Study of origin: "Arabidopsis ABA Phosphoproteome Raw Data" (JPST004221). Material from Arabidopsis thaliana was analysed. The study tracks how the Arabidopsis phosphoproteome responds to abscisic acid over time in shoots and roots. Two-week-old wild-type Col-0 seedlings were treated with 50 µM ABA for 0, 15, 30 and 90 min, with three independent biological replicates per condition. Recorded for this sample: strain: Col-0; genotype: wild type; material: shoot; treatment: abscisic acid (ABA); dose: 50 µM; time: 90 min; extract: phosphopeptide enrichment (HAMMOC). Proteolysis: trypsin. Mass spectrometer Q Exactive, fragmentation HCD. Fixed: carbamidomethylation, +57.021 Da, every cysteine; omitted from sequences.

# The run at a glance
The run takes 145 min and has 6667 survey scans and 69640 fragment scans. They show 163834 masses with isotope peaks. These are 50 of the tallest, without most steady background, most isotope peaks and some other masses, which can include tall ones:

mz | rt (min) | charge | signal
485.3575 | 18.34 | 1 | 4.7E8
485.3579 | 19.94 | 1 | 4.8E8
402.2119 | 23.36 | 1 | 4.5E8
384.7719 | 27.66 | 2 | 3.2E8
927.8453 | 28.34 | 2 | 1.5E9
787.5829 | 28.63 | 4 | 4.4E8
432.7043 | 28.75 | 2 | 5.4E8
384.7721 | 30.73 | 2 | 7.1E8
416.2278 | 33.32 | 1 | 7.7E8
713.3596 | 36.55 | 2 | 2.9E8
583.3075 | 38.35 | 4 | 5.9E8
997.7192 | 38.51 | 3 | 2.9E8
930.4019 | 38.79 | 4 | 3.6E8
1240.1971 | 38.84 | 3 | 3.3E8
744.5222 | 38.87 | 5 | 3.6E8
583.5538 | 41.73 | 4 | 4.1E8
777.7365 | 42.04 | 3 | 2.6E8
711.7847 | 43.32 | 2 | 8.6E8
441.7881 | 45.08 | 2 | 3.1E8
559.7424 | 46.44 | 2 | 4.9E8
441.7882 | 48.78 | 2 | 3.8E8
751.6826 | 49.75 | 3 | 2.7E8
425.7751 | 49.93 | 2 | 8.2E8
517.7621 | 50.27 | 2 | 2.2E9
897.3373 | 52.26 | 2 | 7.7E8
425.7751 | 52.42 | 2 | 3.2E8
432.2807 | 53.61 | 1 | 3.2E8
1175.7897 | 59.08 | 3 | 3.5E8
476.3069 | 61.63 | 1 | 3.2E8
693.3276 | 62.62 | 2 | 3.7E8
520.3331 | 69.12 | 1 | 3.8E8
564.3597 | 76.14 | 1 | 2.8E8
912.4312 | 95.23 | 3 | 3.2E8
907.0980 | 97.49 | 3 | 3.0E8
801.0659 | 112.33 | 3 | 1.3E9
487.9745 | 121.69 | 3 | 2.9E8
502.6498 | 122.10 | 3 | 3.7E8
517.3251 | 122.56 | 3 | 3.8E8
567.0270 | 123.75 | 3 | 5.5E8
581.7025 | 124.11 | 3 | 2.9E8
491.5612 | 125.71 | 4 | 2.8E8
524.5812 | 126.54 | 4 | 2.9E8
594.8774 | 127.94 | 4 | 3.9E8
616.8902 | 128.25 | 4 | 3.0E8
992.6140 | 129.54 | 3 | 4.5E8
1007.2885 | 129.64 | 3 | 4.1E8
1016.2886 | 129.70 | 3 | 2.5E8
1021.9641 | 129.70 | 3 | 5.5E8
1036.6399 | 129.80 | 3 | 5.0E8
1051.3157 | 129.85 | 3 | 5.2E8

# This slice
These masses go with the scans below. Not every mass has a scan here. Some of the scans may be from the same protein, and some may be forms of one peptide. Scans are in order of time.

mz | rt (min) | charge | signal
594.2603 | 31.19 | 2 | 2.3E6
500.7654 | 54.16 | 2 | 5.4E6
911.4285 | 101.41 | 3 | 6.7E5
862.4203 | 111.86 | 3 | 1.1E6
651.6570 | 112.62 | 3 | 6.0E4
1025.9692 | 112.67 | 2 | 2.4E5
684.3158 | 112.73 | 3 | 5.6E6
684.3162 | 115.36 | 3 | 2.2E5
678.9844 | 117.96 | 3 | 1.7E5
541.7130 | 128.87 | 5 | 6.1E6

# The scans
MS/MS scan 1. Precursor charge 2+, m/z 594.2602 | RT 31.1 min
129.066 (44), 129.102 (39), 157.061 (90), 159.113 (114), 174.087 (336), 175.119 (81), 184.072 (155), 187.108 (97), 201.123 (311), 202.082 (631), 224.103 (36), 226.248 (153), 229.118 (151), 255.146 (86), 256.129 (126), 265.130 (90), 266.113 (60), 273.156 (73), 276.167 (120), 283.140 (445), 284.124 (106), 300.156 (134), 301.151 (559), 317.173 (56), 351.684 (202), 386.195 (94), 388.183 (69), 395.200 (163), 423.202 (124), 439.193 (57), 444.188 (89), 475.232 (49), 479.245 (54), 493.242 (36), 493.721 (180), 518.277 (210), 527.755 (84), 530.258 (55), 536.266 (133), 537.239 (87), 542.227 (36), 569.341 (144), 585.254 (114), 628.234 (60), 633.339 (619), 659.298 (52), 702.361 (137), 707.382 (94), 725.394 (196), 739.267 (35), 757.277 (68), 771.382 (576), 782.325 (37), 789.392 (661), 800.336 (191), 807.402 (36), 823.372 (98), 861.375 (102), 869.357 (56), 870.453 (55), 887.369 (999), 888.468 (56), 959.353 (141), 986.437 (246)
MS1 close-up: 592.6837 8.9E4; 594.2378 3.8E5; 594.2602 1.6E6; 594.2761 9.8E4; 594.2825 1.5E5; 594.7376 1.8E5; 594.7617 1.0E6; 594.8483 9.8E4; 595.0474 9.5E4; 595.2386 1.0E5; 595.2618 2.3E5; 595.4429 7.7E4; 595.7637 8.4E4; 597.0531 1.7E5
Peptide call: NSVSS(+79.97)PIM(+15.99)TR
Probability correct: 99%
Alternative assignments: none close
From: ABC transporter B family member 1 (ABCB1, Q9ZR72)
What each peak is: y_7 887.369 | y_7-H3PO4 789.392 | b_2 202.082 | y_5 633.339 | b_3 301.151 | b_3-H2O 283.140 | a_2 174.087 | y_8 986.437 | y_4-H2O 518.277 | y_6-H3PO4++ 351.684 | y_6 800.336 | y_8++ 493.721 | y_7-H3PO4++ 395.200 | b_2-H2O 184.072 | y_5-CH4SO 569.341 | y_6-H3PO4 702.361 | y_3 423.202 | y_2 276.167 | int(SV-CO) 159.113 | prec-H2O++ 585.254 | b_3-NH3 284.124 | y_7-CH4SO 823.372 | int(SV) 187.108 | y_7++ 444.188 | y_9++ 537.239 | y_1 175.119 | a_3 273.156 | b_4 388.183 | y_5++ 317.173 | y_8-H3PO4 888.468 | y_7-H2O 869.357 | y_6-H2O 782.325

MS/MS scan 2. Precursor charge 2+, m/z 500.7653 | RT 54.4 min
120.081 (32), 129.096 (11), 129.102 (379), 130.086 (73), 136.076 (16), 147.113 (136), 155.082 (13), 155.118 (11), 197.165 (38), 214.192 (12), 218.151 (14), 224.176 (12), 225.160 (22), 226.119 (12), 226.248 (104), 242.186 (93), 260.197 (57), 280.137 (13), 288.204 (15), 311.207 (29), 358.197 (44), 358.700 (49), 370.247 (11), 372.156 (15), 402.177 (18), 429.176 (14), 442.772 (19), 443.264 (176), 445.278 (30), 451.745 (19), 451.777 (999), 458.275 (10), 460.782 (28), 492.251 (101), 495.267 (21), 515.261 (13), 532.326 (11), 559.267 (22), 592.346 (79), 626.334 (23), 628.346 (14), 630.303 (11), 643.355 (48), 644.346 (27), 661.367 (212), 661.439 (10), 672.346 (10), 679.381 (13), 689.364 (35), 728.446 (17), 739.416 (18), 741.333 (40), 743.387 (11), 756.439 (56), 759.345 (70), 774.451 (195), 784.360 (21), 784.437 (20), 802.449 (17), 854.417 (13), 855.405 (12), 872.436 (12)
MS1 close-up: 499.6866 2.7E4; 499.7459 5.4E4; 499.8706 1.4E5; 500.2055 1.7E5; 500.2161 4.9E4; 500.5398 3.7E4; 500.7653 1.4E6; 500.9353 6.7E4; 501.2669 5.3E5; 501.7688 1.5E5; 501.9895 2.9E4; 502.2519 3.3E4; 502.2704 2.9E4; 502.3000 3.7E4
Peptide call: KIS(+79.97)FGQLK
Probability correct: 99%
Alternative assignments: none close
From: Probable LRR receptor-like serine/threonine-protein kinase At5g63710 (At5g63710, Q8W4S5)
What each peak is: prec-H3PO4++ 451.777 | y_1-H2O 129.102 | y_6-H3PO4 661.367 | y_7-H3PO4 774.451 | y_1 147.113 | prec-NH3++ 492.251 | b_2 242.186 | y_5 592.346 | y_1-NH3 130.086 | y_6 759.345 | y_2 260.197 | b_7-H3PO4 756.439 | b_6-H3PO4 643.355 | b_6 741.333 | imm. F 120.081 | y_4 445.278 | b_3-H3PO4 311.207 | b_2-NH3 225.160 | b_7 854.417 | b_2-H2O 224.176 | y_7 872.436 | a_2 214.192 | y_7-NH3 855.405 | y_3-H2O 370.247 | b_4-H3PO4 458.275

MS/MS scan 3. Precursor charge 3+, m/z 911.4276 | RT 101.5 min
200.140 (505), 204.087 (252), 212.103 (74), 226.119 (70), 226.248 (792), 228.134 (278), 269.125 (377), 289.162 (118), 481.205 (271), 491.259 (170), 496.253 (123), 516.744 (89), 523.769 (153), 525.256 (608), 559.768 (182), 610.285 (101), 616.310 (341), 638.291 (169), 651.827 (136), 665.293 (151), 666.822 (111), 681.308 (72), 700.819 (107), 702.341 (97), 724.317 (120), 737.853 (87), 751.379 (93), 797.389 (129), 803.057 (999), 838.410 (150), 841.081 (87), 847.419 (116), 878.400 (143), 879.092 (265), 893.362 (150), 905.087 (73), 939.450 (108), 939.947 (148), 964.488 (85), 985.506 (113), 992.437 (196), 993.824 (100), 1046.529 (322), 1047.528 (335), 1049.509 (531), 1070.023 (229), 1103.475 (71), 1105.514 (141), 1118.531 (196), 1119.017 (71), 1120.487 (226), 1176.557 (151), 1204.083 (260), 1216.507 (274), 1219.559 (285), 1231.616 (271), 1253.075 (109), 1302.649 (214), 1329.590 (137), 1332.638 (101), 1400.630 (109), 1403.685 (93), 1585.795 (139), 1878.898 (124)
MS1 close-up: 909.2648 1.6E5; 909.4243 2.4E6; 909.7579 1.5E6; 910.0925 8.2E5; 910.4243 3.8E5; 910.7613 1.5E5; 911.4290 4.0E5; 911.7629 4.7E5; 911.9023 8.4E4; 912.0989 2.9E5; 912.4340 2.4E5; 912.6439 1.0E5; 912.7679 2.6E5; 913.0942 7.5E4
Peptide call: NLPGNPDPDAEVIALS(+79.97)PNSLM(+15.99)TTNR
Probability correct: 99%
Alternative assignments: none close
From: Zinc finger protein BALDIBIS (BIB, Q944L3)
What each peak is: y_9++ 525.256 | y_9 1049.509 | a_2 200.140 | int(PGN) 269.125 | y_11-H3PO4++ 616.310 | b_12 1219.559 | b_2 228.134 | y_10 1216.507 | int(PGNPD) 481.205 | y_11-H3PO4 1231.616 | y_23-H3PO4++ 1204.083 | y_20-H3PO4++ 1070.023 | b_11 1120.487 | y_12-H3PO4 1302.649 | y_10-H3PO4 1118.531 | y_10-H3PO4++ 559.768 | y_4 491.259 | y_5 638.291 | y_11++ 665.293 | y_7 838.410 | b_16-H3PO4 1585.795 | y_11 1329.590 | y_12-H3PO4++ 651.827 | b_5 496.253 | y_2 289.162 | y_9-CH4SO 985.506 | y_23++ 1253.075 | y_12 1400.630 | y_12++ 700.819 | b_13 1332.638 | b_14 1403.685 | y_6 751.379 | y_9-NH3++ 516.744 | int(NP) 212.103 | b_11-NH3 1103.475 | y_20++ 1119.017

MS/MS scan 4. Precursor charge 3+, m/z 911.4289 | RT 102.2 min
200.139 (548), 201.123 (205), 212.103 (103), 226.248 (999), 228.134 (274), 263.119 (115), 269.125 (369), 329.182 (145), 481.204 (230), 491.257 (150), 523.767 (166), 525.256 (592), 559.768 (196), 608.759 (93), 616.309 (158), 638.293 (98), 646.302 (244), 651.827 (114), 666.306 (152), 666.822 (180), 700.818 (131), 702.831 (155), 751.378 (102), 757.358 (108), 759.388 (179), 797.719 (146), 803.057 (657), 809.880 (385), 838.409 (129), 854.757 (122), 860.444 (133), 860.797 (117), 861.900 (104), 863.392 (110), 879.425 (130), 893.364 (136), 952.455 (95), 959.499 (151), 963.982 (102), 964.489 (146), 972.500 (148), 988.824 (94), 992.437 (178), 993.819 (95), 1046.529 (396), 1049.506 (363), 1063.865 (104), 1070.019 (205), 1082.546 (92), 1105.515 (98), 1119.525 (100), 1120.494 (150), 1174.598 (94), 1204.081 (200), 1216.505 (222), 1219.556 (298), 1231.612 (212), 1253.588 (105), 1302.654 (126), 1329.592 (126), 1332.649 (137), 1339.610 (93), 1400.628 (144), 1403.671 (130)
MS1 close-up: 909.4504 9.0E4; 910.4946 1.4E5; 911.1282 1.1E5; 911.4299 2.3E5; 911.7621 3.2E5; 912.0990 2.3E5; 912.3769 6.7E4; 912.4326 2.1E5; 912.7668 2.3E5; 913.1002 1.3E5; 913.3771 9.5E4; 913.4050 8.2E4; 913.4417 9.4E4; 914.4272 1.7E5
Same precursor as scan 3. Recurring here: scan 3's y_6, y_7, y_9, y_9++, y_10, y_11, y_12 and y_12++.
Peptide call: NLPGNPDPDAEVIALS(+79.97)PNSLM(+15.99)TTNR
Probability correct: 99%
Alternative assignments: none close
From: Zinc finger protein BALDIBIS (BIB, Q944L3)
What each peak is: y_9++ 525.256 | a_2 200.139 | int(PGN) 269.125 | y_9 1049.506 | b_12 1219.556 | b_2 228.134 | int(PGNPD) 481.204 | y_10 1216.505 | y_11-H3PO4 1231.612 | y_20-H3PO4++ 1070.019 | int(SL) 201.123 | y_23-H3PO4++ 1204.081 | y_10-H3PO4++ 559.768 | y_11-H3PO4++ 616.309 | y_4 491.257 | b_11 1120.494 | y_18-H3PO4++ iso1 964.489 | y_12 1400.628 | b_13 1332.649 | y_12++ 700.818 | b_14 1403.671 | y_7 838.409 | y_11 1329.592 | y_12-H3PO4 1302.654 | y_12-H3PO4++ 651.827 | y_13++ 757.358 | int(NP) 212.103 | y_6 751.378 | y_18-H3PO4++ 963.982 | y_5 638.293 | y_8 952.455 | y_10++ 608.759

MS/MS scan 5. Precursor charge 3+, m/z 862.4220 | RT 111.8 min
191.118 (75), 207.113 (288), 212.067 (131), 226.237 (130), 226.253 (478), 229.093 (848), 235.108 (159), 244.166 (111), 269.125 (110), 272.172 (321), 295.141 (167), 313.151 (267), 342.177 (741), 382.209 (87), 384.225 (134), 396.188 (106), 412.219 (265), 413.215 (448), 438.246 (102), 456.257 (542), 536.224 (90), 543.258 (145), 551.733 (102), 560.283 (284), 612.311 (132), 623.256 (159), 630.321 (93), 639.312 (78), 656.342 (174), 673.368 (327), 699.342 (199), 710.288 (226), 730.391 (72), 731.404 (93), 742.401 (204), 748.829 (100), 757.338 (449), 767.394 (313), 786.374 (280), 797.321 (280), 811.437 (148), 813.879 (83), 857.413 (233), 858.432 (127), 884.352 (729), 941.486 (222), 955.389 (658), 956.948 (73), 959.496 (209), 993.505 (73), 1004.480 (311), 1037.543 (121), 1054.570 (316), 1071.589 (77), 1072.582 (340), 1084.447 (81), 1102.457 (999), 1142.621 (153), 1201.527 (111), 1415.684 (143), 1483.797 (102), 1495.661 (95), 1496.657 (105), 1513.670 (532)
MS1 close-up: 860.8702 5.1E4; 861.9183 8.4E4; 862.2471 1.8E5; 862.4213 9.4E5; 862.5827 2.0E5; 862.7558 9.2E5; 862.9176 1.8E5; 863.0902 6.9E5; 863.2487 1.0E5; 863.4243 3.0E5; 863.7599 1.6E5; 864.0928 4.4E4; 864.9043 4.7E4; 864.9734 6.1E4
Peptide call: NNIAFLGQTLPTNVFASSSS(+79.97)PSPR
Probability correct: 60%
Alternative assignments: NNIAFLGQTLPTNVFASSSSPS(+79.97)PR - 40%
The peaks do not settle the modification site.
From: Zinc finger protein BALDIBIS (BIB, Q944L3)
What each peak is under the best match: y_10 1102.457 | b_2 229.093 | b_3 342.177 | y_8 884.352 | y_9 955.389 | y_4 456.257 | y_14 1513.670 | y_14++ 757.338 | b_4 413.215 | b_10 1072.582 | b_6 673.368 | y_2 272.172 | b_10-H2O 1054.570 | y_10-H3PO4 1004.480 | b_5 560.283 | y_7 797.321 | y_8-H3PO4 786.374 | int(PTN) 313.151 | int(PTNV) 412.219 | y_9-H3PO4 857.413 | y_6 710.288 | b_9-H2O 941.486 | b_9 959.496 | y_7-H3PO4 699.342 | b_6-NH3 656.342 | int(PTN-H2O) 295.141 | y_5 623.256 | b_5-NH3 543.258 | y_14-H3PO4 1415.684 | y_6-H3PO4 612.311 | b_2-NH3 212.067 | y_11 1201.527 | b_4-NH3 396.188 | y_14-NH3 1496.657 | y_4-H2O 438.246 | b_14 1483.797 | y_10++ 551.733 | y_14-NH3++ 748.829 | y_14-H2O 1495.661 | int(PTNVFA) 630.321 | y_15++ 813.879 | y_10-H2O 1084.447 | y_18++ 956.948 | b_7 730.391

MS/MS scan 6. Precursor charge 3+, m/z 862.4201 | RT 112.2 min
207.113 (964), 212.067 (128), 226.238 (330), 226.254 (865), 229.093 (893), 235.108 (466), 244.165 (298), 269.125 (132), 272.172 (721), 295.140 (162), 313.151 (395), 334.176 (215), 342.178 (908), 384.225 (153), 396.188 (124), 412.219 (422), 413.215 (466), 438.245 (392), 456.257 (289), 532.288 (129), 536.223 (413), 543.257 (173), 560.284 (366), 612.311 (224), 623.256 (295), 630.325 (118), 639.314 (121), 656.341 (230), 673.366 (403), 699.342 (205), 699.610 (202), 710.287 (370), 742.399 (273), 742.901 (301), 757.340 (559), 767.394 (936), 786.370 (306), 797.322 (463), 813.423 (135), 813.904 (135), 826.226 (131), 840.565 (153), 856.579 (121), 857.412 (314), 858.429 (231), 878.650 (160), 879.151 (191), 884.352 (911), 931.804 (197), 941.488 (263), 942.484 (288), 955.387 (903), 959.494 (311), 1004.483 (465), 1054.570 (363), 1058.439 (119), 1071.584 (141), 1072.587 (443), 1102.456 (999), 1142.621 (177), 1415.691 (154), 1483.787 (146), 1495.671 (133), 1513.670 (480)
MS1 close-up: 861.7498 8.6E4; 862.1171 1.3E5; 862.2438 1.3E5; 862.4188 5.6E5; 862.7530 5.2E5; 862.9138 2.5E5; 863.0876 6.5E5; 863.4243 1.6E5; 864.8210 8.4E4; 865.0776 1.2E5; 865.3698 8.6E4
Peptide call: NNIAFLGQTLPTNVFASSSSPS(+79.97)PR
Probability correct: 98%
Alternative assignments: none close
From: Zinc finger protein BALDIBIS (BIB, Q944L3)
What each peak is: y_10 1102.456 | y_8 884.352 | b_3 342.178 | y_9 955.387 | b_2 229.093 | y_2 272.172 | y_14++ 757.340 | y_14 1513.670 | b_4 413.215 | y_10-H3PO4 1004.483 | y_7 797.322 | b_10 1072.587 | int(PTNV) 412.219 | y_4 536.223 | b_6 673.366 | int(PTN) 313.151 | y_4-H3PO4 438.245 | y_6 710.287 | b_5 560.284 | b_10-H2O 1054.570 | y_9-H3PO4 857.412 | b_9 959.494 | y_8-H3PO4 786.370 | y_5 623.256 | b_9-H2O iso1 942.484 | b_9-H2O 941.488 | b_6-NH3 656.341 | y_6-H3PO4 612.311 | y_7-H3PO4 699.342 | b_5-NH3 543.257 | int(PTN-H2O) 295.140 | y_14-H3PO4 1415.691 | b_14 1483.787 | y_14-H2O 1495.671 | a_5 532.288 | b_2-NH3 212.067 | b_4-NH3 396.188 | int(PTNVFA) 630.325

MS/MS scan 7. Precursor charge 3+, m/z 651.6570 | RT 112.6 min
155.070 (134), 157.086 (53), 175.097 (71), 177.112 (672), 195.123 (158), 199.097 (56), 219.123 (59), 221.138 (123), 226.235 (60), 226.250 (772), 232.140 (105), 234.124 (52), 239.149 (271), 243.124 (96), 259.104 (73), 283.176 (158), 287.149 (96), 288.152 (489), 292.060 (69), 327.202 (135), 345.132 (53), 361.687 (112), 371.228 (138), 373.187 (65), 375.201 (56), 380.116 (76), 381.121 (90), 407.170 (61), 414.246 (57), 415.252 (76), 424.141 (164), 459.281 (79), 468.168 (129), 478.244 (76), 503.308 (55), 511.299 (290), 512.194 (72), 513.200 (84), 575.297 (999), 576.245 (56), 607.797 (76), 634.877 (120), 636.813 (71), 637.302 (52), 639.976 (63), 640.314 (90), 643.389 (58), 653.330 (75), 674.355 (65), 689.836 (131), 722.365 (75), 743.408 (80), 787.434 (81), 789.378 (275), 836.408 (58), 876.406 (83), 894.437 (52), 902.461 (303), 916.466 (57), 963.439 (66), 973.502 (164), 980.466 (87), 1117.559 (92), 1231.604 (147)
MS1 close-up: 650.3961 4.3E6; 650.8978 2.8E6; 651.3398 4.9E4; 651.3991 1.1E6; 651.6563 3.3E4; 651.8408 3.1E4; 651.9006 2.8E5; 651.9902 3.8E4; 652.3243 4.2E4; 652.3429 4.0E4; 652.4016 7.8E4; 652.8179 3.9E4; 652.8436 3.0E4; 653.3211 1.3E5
Peptide call: S(-18.01)YTNLLDLASGNFPVM(+15.99)GR
Probability correct: 40%
Alternative assignments: SYT(-18.01)NLLDLASGNFPVM(+15.99)GR - 40%; SYTNLLD(-18.01)LASGNFPVM(+15.99)GR - 10%
The peaks do not settle the modification site.
From: Probable alpha,alpha-trehalose-phosphate synthase [UDP-forming] 7 (TPS7, Q9LMI0)
What each peak is under the best match: y_5 575.297 | y_5++ 288.152 | b_8 902.461 | y_5-CH4SO 511.299 | b_7 789.378 | b_9 973.502 | b_12 1231.604 | y_6++ 361.687 | y_2 232.140 | b_11 1117.559 | y_12++ 640.314 | y_9 980.466 | y_8-NH3 876.406 | y_4 478.244 | y_6 722.365 | int(SGN) 259.104 | y_9-NH3 963.439 | b_6 674.355 | y_7 836.408 | y_4-CH4SO 414.246 | y_9-CH4SO 916.466

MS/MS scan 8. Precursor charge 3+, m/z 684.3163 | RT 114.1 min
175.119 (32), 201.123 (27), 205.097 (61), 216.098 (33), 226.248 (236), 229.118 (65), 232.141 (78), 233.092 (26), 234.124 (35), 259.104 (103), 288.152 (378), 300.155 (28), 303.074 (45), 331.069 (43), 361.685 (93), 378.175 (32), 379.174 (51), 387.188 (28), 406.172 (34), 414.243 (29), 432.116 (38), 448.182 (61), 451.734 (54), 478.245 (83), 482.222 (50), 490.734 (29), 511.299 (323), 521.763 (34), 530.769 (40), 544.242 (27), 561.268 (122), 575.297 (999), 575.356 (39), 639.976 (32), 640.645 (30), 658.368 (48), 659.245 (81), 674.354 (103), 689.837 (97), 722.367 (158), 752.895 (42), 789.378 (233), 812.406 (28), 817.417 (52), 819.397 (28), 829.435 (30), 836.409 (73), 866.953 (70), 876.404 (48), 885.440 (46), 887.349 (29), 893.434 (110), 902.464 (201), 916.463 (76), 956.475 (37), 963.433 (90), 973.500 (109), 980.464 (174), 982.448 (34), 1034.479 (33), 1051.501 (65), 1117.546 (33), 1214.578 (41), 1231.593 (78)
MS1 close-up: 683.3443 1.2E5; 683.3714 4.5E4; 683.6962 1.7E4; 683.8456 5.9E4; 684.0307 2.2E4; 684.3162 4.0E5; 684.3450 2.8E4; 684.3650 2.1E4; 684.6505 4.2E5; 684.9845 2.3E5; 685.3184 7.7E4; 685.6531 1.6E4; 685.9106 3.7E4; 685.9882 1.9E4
Peptide call: S(+79.97)YTNLLDLASGNFPVM(+15.99)GR
Probability correct: 95%
Alternative assignments: none close
From: Probable alpha,alpha-trehalose-phosphate synthase [UDP-forming] 7 (TPS7, Q9LMI0)
What each peak is: y_5 575.297 | y_5++ 288.152 | y_5-CH4SO 511.299 | b_7-H3PO4 789.378 | b_8-H3PO4 902.464 | y_9 980.464 | y_6 722.367 | b_5-H3PO4 561.268 | y_8 893.434 | b_9-H3PO4 973.500 | int(SGN) 259.104 | b_6-H3PO4 674.354 | y_6++ 361.685 | y_9-NH3 963.433 | y_4 478.245 | b_5 659.245 | b_12-H3PO4 1231.593 | y_2 232.141 | y_9-CH4SO 916.463 | y_7 836.409 | int(LD) 229.118 | y_10 1051.501 | b_4-H3PO4 448.182 | y_3 379.174 | y_9-NH3++ 482.222 | y_8-NH3 876.404 | y_6-CH4SO 658.368 | a_2 303.074 | b_2 331.069 | b_3 432.116 | int(SGNF) 406.172 | y_10-NH3 1034.479 | b_11-H3PO4 1117.546 | int(TN) 216.098 | y_1 175.119 | y_8-CH4SO 829.435 | y_4-CH4SO 414.243 | y_9++ 490.734 | b_7 887.349 | int(DLAS) 387.188 | int(DLA) 300.155 | int(LD-CO) 201.123 | b_2-H3PO4 233.092

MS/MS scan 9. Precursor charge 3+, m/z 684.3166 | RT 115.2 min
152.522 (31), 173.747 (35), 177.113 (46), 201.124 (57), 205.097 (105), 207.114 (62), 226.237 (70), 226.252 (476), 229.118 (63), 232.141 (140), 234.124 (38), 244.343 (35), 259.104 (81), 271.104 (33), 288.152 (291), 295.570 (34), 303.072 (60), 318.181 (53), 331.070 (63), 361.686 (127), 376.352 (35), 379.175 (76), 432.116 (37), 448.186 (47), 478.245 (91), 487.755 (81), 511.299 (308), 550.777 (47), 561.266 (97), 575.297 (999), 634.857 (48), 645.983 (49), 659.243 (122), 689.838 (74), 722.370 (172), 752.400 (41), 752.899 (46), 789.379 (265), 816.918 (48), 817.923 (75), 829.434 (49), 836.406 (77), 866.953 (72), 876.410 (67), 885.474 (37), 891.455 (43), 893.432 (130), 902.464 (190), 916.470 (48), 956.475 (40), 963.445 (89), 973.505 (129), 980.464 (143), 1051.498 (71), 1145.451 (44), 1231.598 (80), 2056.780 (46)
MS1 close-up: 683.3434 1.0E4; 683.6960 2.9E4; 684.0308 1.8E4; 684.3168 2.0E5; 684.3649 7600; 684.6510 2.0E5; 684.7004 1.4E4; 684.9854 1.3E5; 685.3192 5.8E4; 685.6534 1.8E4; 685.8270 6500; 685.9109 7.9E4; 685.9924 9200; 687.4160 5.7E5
Same precursor as scan 8. Shared peaks include that scan's y_5, y_5++, y_6, y_6++, y_7, y_8, y_9 and y_10.
Peptide call: S(+79.97)YTNLLDLASGNFPVM(+15.99)GR
Probability correct: 95%
Alternative assignments: none close
From: Probable alpha,alpha-trehalose-phosphate synthase [UDP-forming] 7 (TPS7, Q9LMI0)
What each peak is: y_5 575.297 | y_5-CH4SO 511.299 | y_5++ 288.152 | b_7-H3PO4 789.379 | b_8-H3PO4 902.464 | y_6 722.370 | y_9 980.464 | y_2 232.141 | y_8 893.432 | b_9-H3PO4 973.505 | y_6++ 361.686 | b_5 659.243 | b_5-H3PO4 561.266 | y_4 478.245 | y_9-NH3 963.445 | int(SGN) 259.104 | b_12-H3PO4 1231.598 | y_7 836.406 | y_3 379.175 | y_10 1051.498 | y_8-NH3 876.410 | b_2 331.070 | int(LD) 229.118 | a_2 303.072 | int(LD-CO) 201.124 | y_8-CH4SO 829.434 | b_4-H3PO4 448.186 | b_3 432.116

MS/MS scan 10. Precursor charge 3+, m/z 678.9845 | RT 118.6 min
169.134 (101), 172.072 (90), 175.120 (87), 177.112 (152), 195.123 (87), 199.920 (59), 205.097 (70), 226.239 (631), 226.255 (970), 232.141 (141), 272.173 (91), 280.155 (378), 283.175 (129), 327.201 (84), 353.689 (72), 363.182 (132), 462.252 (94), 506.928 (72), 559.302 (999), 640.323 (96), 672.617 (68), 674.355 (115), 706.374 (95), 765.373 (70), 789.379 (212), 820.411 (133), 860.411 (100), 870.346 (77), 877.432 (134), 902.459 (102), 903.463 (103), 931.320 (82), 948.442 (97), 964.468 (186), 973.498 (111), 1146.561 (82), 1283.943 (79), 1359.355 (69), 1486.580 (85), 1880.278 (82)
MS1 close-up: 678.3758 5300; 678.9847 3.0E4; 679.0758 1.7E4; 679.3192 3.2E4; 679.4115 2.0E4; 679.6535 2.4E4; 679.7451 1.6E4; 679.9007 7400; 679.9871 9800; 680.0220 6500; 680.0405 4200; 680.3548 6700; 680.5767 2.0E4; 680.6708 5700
Compared with scan 8, the neutral mass is about 16.00 Da lighter. The peaks in common include scan 8's y_1 and y_2. Moved by the same mass, divided by the ion's charge: that scan's y_3 to 363.182, y_4 to 462.252, y_5 to 559.302, y_5++ to 280.155, y_6 to 706.374.
Peptide call: S(+79.97)YTNLLDLASGNFPVMGR
Probability correct: 80%
Alternative assignments: SYT(+79.97)NLLDLASGNFPVMGR - 15%
The peaks do not settle the modification site.
From: Probable alpha,alpha-trehalose-phosphate synthase [UDP-forming] 7 (TPS7, Q9LMI0)
What each peak is under the best match: y_5 559.302 | y_5++ 280.155 | b_7-H3PO4 789.379 | y_9 964.468 | y_2 232.141 | y_8 877.432 | y_7 820.411 | y_3 363.182 | b_6-H3PO4 674.355 | b_9-H3PO4 973.498 | b_8-H3PO4 iso1 903.463 | b_8-H3PO4 902.459 | y_8-NH3 860.411 | y_6 706.374 | y_4 462.252 | int(GN) 172.072 | y_1 175.120 | y_6++ 353.689

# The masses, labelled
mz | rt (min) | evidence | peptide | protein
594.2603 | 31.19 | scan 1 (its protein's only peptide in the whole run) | NSVSS(+79.97)PIM(+15.99)TR | ABCB1 (rests on one peptide)
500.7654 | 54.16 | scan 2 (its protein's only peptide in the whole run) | KIS(+79.97)FGQLK | At5g63710 (rests on one peptide)
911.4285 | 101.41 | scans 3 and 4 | NLPGNPDPDAEVIALS(+79.97)PNSLM(+15.99)TTNR | BIB
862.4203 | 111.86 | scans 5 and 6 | NNIAFLGQTLPTNVFASSSSPS(+79.97)PR | BIB
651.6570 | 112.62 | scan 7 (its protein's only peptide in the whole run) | S(-18.01)YTNLLDLASGNFPVM(+15.99)GR (site uncertain) | TPS7 (rests on one peptide)
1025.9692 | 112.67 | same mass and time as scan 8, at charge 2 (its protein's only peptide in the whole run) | S(+79.97)YTNLLDLASGNFPVM(+15.99)GR | TPS7 (rests on one peptide)
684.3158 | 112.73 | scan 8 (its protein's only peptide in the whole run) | S(+79.97)YTNLLDLASGNFPVM(+15.99)GR | TPS7 (rests on one peptide)
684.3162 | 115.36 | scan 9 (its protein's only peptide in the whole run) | S(+79.97)YTNLLDLASGNFPVM(+15.99)GR | TPS7 (rests on one peptide)
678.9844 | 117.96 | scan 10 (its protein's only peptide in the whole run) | S(+79.97)YTNLLDLASGNFPVMGR (site uncertain) | TPS7 (rests on one peptide)
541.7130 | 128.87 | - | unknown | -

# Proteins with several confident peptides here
- Scans 3, 4, 5 and 6: 2 peptides of Zinc finger protein BALDIBIS (BIB, Q944L3). These scans cover residues 43-67 and 252-275 of its 446 residues.